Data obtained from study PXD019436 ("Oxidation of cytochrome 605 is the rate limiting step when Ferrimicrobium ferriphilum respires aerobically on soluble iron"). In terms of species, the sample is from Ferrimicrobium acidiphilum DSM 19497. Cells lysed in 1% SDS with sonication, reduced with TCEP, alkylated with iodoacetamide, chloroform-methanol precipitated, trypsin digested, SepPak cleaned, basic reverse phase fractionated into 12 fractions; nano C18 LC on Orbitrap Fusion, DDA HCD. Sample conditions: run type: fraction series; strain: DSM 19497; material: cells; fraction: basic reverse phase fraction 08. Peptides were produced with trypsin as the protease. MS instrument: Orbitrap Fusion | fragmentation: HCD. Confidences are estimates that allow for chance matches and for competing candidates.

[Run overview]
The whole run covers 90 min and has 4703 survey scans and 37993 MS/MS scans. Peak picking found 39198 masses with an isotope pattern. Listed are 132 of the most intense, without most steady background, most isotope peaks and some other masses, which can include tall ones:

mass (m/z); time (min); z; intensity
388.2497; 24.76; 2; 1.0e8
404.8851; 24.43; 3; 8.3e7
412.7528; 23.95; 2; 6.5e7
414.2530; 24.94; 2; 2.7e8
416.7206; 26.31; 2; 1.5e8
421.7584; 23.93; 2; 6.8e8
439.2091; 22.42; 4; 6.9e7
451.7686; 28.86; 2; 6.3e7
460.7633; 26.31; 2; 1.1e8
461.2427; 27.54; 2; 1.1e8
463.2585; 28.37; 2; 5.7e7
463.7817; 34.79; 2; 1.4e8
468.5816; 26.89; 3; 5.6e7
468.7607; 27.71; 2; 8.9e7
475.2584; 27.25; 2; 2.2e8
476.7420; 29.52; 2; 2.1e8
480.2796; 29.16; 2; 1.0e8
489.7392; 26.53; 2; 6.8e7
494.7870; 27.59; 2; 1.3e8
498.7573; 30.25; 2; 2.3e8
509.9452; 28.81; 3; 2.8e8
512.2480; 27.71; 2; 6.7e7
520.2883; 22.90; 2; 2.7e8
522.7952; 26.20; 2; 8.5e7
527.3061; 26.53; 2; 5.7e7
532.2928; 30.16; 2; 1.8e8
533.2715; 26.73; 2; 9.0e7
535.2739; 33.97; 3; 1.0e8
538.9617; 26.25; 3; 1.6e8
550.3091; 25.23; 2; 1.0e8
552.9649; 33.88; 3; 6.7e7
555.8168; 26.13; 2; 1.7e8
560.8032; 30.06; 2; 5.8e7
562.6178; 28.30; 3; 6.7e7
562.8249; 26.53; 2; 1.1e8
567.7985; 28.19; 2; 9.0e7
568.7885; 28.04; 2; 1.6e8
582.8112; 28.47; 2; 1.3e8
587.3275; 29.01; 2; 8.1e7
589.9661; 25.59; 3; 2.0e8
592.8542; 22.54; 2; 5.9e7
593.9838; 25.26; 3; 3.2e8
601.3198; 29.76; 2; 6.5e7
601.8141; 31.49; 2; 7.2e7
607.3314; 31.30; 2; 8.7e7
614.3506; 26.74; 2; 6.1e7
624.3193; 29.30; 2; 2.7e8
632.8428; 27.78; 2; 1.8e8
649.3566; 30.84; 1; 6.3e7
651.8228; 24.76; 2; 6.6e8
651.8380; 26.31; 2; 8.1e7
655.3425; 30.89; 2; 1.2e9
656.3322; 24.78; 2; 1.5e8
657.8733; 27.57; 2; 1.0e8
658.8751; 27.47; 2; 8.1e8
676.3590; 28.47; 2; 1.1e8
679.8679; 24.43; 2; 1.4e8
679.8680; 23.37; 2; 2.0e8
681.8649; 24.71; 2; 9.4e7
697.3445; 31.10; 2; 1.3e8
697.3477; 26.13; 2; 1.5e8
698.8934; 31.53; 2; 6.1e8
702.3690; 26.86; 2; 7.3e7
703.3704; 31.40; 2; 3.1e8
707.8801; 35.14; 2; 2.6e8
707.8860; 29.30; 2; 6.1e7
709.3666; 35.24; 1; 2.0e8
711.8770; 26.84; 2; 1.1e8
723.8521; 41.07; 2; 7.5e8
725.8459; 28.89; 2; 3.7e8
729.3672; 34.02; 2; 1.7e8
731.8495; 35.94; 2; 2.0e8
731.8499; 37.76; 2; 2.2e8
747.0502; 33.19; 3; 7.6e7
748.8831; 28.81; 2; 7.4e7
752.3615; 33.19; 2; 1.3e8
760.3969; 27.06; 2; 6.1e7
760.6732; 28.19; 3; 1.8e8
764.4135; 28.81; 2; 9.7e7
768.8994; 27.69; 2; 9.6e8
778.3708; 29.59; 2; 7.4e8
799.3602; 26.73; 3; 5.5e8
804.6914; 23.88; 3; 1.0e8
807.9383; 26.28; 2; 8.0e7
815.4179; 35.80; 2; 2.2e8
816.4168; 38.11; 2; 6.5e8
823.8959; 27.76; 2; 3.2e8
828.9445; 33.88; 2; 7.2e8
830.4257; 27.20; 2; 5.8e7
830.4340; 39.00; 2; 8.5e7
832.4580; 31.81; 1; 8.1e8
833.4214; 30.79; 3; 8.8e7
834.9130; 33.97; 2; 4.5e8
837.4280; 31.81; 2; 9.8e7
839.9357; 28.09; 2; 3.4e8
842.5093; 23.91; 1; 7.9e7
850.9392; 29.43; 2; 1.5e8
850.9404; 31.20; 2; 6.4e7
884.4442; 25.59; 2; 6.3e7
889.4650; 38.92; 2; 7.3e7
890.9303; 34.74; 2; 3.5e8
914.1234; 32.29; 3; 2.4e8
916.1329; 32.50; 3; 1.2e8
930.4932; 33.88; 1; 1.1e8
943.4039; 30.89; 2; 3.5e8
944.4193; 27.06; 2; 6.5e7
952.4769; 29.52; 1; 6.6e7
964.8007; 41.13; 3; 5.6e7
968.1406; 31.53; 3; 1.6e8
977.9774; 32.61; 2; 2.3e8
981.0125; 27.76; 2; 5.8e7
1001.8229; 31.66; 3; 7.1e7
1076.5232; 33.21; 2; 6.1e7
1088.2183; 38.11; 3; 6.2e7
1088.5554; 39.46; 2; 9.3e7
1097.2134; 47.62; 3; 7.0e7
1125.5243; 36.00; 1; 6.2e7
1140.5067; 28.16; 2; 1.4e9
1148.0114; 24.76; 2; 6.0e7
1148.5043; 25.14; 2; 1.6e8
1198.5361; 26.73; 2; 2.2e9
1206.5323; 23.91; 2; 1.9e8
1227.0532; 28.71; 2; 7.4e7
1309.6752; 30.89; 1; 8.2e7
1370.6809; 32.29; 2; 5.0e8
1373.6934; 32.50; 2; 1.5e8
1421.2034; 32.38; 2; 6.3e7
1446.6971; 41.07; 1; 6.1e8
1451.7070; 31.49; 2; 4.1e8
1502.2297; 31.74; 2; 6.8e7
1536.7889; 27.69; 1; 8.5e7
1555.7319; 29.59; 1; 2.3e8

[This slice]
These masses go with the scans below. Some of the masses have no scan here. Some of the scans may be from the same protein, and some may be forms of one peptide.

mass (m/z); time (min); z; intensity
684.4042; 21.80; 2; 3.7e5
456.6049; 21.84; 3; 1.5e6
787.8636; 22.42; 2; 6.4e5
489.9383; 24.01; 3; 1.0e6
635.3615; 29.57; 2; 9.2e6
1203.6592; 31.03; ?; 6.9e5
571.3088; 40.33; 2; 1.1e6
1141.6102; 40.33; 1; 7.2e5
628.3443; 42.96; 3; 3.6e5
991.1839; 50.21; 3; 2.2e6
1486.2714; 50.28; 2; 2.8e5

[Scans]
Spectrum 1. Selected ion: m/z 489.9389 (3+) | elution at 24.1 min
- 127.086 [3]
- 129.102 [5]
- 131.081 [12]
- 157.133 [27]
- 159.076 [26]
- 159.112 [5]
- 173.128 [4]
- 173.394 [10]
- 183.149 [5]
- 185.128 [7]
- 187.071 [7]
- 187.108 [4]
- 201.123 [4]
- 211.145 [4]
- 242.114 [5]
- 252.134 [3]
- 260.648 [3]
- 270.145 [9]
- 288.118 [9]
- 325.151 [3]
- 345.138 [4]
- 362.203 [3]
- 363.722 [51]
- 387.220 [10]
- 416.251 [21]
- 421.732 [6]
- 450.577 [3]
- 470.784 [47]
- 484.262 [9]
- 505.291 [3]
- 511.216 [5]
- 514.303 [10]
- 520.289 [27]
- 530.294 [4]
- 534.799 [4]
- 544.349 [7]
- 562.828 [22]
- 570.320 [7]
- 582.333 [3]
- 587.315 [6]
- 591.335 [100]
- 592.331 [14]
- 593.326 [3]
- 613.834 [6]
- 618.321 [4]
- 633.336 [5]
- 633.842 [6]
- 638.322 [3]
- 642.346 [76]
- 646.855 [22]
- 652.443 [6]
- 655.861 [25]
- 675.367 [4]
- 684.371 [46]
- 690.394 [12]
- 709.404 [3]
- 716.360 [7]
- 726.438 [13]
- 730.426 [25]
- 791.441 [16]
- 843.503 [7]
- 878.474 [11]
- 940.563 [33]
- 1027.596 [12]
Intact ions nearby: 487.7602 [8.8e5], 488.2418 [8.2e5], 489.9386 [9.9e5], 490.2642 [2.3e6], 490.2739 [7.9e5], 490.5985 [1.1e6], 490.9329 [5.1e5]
Matched peaks: 726.438 y6; 363.722 y6^2; 534.799 y9^2 +NID; 570.320 y10^2 +A; 613.834 y11^2 +S; 642.346 y12^2 +G; 185.128 b2 +AI; 709.404 y6-NH3; 633.336 y12-H2O^2; 157.133 a2; 484.262 prec-NH3^3; 633.842 y12-H2O^2 isotope
Sequence: AIGSANIDPQGLRR (confidence 90%)
Protein: Hydrolase (FEAC_13250, A0A0D8FVL9)

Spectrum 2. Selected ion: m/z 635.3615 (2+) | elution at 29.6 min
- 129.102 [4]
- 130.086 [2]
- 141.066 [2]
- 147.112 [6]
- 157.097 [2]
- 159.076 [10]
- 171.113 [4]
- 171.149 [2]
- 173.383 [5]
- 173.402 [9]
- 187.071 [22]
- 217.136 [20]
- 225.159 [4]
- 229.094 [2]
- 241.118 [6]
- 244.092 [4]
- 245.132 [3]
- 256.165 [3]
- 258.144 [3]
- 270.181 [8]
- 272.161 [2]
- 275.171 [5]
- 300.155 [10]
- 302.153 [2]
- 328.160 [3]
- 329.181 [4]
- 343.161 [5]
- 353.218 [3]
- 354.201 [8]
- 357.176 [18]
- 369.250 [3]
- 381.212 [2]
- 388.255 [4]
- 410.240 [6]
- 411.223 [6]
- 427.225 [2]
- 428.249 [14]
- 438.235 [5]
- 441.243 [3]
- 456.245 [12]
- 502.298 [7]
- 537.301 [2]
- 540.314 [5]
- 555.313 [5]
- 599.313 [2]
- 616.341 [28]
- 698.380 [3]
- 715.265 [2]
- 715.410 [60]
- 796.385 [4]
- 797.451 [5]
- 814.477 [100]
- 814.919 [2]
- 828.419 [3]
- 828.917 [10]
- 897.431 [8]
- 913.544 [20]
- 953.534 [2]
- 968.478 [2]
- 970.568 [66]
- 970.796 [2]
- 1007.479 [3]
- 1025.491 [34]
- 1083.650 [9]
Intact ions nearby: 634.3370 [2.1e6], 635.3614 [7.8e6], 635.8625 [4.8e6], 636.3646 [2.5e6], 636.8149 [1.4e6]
Matched peaks: 147.112 y1 +K; 275.171 y2 +Q; 388.255 y3 +L; 502.298 y4 +N; 616.341 y5 +N; 715.410 y6 +V; 814.477 y7 +V; 913.544 y8 +V; 970.568 y9 +G; 1083.650 y10 +L; 187.071 b2 +GE; 300.155 b3 +L; 357.176 b4 +G; 456.245 b5 +V; 555.313 b6 +V; 129.102 y1-H2O; 130.086 y1-NH3; 258.144 y2-NH3; 599.313 y5-NH3; 698.380 y6-NH3; 797.451 y7-NH3; 953.534 y9-NH3; 438.235 b5-H2O; 537.301 b6-H2O; 159.076 a2; 272.161 a3; 329.181 a4; 428.249 a5; 157.097 int. GV; 171.113 int. LG; 229.094 int. NN; 256.165 int. GVV; 270.181 int. LGV; 328.160 int. VNN; 369.250 int. LGVV; 441.243 int. VNNL
Sequence: GELGVVVNNLQK (confidence 99%)
Protein: Hydrolase (FEAC_13250, A0A0D8FVL9)
Probable second peptide in the scan: MIGATTLDEYR (2+), giving 245.132 b2; 302.153 b3; 796.385 y6; 897.431 y7; 1025.491 y9

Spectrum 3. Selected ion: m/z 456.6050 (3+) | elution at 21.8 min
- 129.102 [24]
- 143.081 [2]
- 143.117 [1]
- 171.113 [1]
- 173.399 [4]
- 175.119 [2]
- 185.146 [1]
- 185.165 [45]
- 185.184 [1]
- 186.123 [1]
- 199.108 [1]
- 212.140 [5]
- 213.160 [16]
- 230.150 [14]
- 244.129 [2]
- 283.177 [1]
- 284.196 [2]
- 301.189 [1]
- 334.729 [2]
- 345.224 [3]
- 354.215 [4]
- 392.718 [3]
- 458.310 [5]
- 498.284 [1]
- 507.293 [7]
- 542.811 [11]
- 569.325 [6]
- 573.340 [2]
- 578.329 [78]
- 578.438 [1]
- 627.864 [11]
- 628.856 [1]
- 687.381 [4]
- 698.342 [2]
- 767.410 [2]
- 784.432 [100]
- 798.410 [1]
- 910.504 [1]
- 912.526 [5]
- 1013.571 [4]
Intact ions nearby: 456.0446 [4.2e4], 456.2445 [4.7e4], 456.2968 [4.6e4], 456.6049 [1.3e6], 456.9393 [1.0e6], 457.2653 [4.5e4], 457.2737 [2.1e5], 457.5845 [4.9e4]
Matched peaks: 175.119 y1 +R; 345.224 y3 +VA; 458.310 y4 +I; 573.340 y5 +D; 687.381 y6 +N; 784.432 y7 +P; 392.718 y7^2; 912.526 y8 +K; 1013.571 y9 +T; 507.293 y9^2; 542.811 y10^2 +A; 578.329 y11^2 +A; 627.864 y12^2 +V; 213.160 b2 +LV; 284.196 b3 +A; 910.504 b9; 767.410 y7-NH3; 498.284 y9-H2O^2; 569.325 y11-H2O^2; 185.165 a2; 143.081 int. AA; 143.117 int. VA-CO; 171.113 int. VA; 212.140 int. TK-H2O; 230.150 int. TK; 244.129 int. AAT; 283.177 int. ATK-H2O; 301.189 int. ATK
Sequence: LVAATKPNDIVAR (confidence 99%)
Protein: Cyclic di-GMP phosphodiesterase Gmr (gmr5, A0A0D8FU03)

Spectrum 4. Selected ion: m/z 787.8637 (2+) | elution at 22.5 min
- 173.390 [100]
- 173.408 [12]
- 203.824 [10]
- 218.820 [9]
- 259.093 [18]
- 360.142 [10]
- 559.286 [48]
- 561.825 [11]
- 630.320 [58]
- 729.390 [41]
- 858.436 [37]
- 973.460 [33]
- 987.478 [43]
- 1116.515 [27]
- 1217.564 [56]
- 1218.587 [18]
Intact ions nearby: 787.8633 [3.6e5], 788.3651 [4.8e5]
Matched peaks: 559.286 y5; 630.320 y6 +A; 729.390 y7 +V; 858.436 y8 +E; 987.478 y9 +E; 1116.515 y10 +E; 1217.564 y11 +T; 259.093 b2 +EE; 360.142 int. TEE
Sequence: EEVTEEEVAPSAER (confidence 99%)
Protein: Prokaryotic ubiquitin-like protein Pup (pup, A0A0D8FYU2)

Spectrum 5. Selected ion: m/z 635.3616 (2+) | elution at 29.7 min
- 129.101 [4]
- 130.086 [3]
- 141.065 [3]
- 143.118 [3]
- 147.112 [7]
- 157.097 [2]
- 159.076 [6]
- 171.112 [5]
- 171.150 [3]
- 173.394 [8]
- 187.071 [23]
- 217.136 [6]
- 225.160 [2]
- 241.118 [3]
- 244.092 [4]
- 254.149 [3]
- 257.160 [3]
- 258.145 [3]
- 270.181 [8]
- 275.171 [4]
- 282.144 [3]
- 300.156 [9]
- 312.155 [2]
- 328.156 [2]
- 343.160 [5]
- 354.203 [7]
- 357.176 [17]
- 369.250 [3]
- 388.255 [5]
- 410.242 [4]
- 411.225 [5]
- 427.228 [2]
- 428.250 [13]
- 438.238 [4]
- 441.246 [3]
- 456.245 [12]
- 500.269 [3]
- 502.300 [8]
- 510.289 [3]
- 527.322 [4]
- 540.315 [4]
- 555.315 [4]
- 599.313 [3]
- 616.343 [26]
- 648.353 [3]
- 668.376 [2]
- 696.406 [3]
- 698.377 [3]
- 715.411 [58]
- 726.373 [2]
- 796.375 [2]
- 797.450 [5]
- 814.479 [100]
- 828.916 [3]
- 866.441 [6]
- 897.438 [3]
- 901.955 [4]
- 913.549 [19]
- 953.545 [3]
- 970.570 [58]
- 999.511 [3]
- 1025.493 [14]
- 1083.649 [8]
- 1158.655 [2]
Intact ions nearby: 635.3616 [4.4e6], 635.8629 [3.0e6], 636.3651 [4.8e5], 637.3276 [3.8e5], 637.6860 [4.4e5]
Same precursor as scan 2 and at about the same time. The peaks in common include that scan's y3, y4, y5, y6, y7, y8, y9 and y10.
Matched peaks: 147.112 y1 +K; 275.171 y2 +Q; 388.255 y3 +L; 502.300 y4 +N; 616.343 y5 +N; 715.411 y6 +V; 814.479 y7 +V; 913.549 y8 +V; 970.570 y9 +G; 1083.649 y10 +L; 187.071 b2 +GE; 300.156 b3 +L; 357.176 b4 +G; 456.245 b5 +V; 555.315 b6 +V; 129.101 y1-H2O; 130.086 y1-NH3; 257.160 y2-H2O; 258.145 y2-NH3; 599.313 y5-NH3; 698.377 y6-NH3; 797.450 y7-NH3; 953.545 y9-NH3; 282.144 b3-H2O; 438.238 b5-H2O; 159.076 a2; 428.250 a5; 527.322 a6; 143.118 int. LG-CO; 157.097 int. GV; 171.112 int. LG; 270.181 int. LGV; 369.250 int. LGVV; 427.228 int. VVNN; 441.246 int. VNNL
Sequence: GELGVVVNNLQK (confidence 99%)
Protein: Hydrolase (FEAC_13250, A0A0D8FVL9)

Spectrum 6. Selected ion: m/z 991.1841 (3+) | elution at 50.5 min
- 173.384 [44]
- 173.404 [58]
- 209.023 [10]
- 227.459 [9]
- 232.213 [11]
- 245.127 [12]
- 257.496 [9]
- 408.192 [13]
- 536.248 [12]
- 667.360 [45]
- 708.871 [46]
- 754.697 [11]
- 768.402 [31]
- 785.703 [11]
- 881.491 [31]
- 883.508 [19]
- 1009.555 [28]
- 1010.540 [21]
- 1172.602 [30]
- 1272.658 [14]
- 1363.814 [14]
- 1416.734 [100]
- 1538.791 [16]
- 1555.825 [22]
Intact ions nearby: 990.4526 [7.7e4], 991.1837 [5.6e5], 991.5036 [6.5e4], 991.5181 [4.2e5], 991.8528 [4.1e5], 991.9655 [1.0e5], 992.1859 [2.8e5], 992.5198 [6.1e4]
Matched peaks: 667.360 y5; 768.402 y6 +T; 881.491 y7 +L; 1009.555 y8 +Q; 1172.602 y9 +Y; 1416.734 y11 +PF; 708.871 y11^2; 883.508 b10; 1272.658 b14; 1555.825 b17 +PSV; 1538.791 b17-NH3; 245.127 int. PF; 408.192 int. PFY; 536.248 int. PFYQ
Sequence: GAPLFGLGAVQSSSPSVPFYQLTPTFFR (confidence 90%)
Protein: IgGFc-binding protein N-terminal domain-containing protein (FEAC_00790, A0A0D8FYY6)

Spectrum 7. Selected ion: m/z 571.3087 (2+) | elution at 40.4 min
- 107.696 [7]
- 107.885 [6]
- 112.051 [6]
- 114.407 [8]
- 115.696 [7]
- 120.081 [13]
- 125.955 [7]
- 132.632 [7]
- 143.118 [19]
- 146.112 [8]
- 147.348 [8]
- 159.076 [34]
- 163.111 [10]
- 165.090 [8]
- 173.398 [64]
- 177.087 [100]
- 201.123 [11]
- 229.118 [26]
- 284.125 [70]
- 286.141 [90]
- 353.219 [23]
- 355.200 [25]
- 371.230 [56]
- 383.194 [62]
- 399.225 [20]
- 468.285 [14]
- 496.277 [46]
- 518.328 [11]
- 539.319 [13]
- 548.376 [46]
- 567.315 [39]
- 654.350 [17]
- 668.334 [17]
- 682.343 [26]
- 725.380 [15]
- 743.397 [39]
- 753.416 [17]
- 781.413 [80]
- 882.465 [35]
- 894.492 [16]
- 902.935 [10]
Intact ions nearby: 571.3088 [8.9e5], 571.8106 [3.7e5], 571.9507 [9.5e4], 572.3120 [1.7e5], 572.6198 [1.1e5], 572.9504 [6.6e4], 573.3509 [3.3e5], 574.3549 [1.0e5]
Matched peaks: 177.087 y2 +SA; 743.397 y8; 229.118 b2 +ID; 286.141 b3 +G; 399.225 b4 +I; 496.277 b5 +P; 567.315 b6 +A; 682.343 b7 +D; 781.413 b8 +V; 894.492 b9 +L; 159.076 y2-H2O; 725.380 y8-H2O; 201.123 a2; 371.230 a4; 468.285 a5; 539.319 a6; 654.350 a7; 753.416 a8; 284.125 int. PAD; 383.194 int. DGIP
Sequence: IDGIPADVLASA (confidence 99%)
Protein: Polyribonucleotide nucleotidyltransferase (pnp, A0A0D8FYI0)

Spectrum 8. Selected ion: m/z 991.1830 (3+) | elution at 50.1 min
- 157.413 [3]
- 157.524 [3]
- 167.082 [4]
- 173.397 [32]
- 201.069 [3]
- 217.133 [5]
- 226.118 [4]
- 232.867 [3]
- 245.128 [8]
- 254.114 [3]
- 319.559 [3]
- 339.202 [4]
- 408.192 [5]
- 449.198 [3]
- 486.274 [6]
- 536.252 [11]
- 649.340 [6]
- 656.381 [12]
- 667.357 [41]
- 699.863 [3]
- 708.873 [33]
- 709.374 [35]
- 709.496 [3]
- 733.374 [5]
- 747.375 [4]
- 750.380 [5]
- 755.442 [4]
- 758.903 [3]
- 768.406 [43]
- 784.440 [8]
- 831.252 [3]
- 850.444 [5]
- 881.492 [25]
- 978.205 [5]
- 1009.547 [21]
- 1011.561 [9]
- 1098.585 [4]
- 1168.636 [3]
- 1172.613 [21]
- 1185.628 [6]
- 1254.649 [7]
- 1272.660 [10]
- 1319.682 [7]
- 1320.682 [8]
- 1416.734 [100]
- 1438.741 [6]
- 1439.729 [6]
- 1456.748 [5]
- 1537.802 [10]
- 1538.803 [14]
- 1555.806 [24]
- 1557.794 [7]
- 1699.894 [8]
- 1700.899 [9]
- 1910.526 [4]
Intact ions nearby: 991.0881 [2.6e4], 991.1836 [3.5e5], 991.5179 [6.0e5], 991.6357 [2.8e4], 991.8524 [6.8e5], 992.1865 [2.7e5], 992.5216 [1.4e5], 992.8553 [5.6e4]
Same precursor as scan 6 and at about the same time. Shared peaks include scan 6's b17, y5, y6, y7, y8, y9, y11 and y11^2.
Matched peaks: 667.357 y5; 768.406 y6 +T; 881.492 y7 +L; 1009.547 y8 +Q; 1172.613 y9 +Y; 1319.682 y10 +F; 1416.734 y11 +P; 708.873 y11^2; 1699.894 y14 +PSV; 850.444 y14^2; 226.118 b3 +GAP; 339.202 b4 +L; 486.274 b5 +F; 656.381 b7 +GL; 784.440 b9 +GA; 1011.561 b11 +VQ; 1098.585 b12 +S; 1185.628 b13 +S; 1272.660 b14 +S; 1456.748 b16 +PS; 1555.806 b17 +V; 649.340 y5-H2O; 699.863 y11-H2O^2; 1254.649 b14-H2O; 1438.741 b16-H2O; 1439.729 b16-NH3; 1537.802 b17-H2O; 1538.803 b17-NH3; 217.133 int. PF-CO; 245.128 int. PF; 408.192 int. PFY; 536.252 int. PFYQ; 750.380 int. PFYQLT; 709.374 y11^2 isotope; 1320.682 y10 isotope; 1700.899 y14 isotope
Sequence: GAPLFGLGAVQSSSPSVPFYQLTPTFFR (confidence 99%)
Protein: IgGFc-binding protein N-terminal domain-containing protein (FEAC_00790, A0A0D8FYY6)

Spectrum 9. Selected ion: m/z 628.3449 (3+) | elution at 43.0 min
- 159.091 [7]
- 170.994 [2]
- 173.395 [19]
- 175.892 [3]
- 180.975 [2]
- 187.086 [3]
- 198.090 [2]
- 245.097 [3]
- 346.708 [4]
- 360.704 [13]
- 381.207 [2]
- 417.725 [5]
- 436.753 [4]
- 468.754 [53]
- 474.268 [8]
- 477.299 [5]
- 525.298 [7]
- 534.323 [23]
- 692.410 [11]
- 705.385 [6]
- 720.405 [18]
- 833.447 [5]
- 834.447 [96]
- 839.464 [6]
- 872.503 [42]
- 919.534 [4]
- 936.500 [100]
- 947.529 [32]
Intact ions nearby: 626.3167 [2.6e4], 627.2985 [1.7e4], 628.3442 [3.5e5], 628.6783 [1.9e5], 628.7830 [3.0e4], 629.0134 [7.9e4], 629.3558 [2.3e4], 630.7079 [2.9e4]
Matched peaks: no assignments
Sequence: not identified

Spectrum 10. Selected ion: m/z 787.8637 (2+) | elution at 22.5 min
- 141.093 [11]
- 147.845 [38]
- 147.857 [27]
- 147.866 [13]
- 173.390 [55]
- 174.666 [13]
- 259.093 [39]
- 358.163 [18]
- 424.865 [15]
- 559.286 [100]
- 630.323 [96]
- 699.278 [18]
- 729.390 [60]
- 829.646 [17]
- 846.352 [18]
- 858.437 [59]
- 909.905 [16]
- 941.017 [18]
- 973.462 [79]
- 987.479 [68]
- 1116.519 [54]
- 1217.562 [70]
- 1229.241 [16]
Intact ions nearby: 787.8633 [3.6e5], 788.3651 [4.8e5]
Same precursor as scan 4 and at about the same time. Shared peaks include that scan's b2, y5, y6, y7, y8, y9, y10 and y11.
Matched peaks: 559.286 y5; 630.323 y6 +A; 729.390 y7 +V; 858.437 y8 +E; 987.479 y9 +E; 1116.519 y10 +E; 1217.562 y11 +T; 259.093 b2 +EE; 358.163 b3 +V; 699.278 b6-H2O
Sequence: EEVTEEEVAPSAER (confidence 99%)
Protein: Prokaryotic ubiquitin-like protein Pup (pup, A0A0D8FYU2)

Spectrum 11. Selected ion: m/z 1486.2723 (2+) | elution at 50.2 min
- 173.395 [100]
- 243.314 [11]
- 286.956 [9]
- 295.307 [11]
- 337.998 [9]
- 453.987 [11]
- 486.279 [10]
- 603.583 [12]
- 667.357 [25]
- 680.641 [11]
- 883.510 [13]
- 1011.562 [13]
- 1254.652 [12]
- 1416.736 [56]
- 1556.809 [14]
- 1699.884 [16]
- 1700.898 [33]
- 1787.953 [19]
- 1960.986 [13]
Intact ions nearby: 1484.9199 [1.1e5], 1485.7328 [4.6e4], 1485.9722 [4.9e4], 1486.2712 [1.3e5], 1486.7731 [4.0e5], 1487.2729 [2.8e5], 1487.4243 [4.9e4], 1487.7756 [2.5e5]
The same neutral mass as scan 6, in a different charge state and at about the same time. The peaks in common include scan 6's b10, y5 and y11.
Matched peaks: 667.357 y5; 1416.736 y11; 1699.884 y14 +PSV; 1960.986 y17 +SSS; 486.279 b5; 883.510 b10; 1011.562 b11 +Q; 1254.652 b14-H2O; 1700.898 y14 isotope
Sequence: GAPLFGLGAVQSSSPSVPFYQLTPTFFR (confidence 60%); alternatively anything else (confidence 40%)
Protein: IgGFc-binding protein N-terminal domain-containing protein (FEAC_00790, A0A0D8FYY6), if the peptide is right

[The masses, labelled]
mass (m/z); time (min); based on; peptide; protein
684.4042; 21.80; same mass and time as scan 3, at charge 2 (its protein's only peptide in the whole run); LVAATKPNDIVAR; gmr5 (rests on one peptide)
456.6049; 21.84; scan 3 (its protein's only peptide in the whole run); LVAATKPNDIVAR; gmr5 (rests on one peptide)
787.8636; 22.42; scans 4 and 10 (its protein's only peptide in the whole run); EEVTEEEVAPSAER; pup (rests on one peptide)
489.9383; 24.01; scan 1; AIGSANIDPQGLRR; Hydrolase (A0A0D8FVL9)
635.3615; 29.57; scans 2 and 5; GELGVVVNNLQK; Hydrolase (A0A0D8FVL9)
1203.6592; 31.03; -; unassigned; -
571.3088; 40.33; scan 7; IDGIPADVLASA; pnp
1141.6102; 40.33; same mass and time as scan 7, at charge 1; IDGIPADVLASA; pnp
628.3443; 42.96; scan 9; unassigned; -
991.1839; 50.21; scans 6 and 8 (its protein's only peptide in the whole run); GAPLFGLGAVQSSSPSVPFYQLTPTFFR; IgGFc-binding protein N-terminal domain-containing protein (A0A0D8FYY6) (rests on one peptide)
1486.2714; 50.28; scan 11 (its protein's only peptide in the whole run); GAPLFGLGAVQSSSPSVPFYQLTPTFFR (uncertain); IgGFc-binding protein N-terminal domain-containing protein (A0A0D8FYY6), if the peptide is right (rests on one peptide)

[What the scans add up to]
- Scans 1, 2 and 5: 2 peptides of Hydrolase (FEAC_13250, A0A0D8FVL9). These scans cover residues 21-34 and 180-191 of its 391 residues.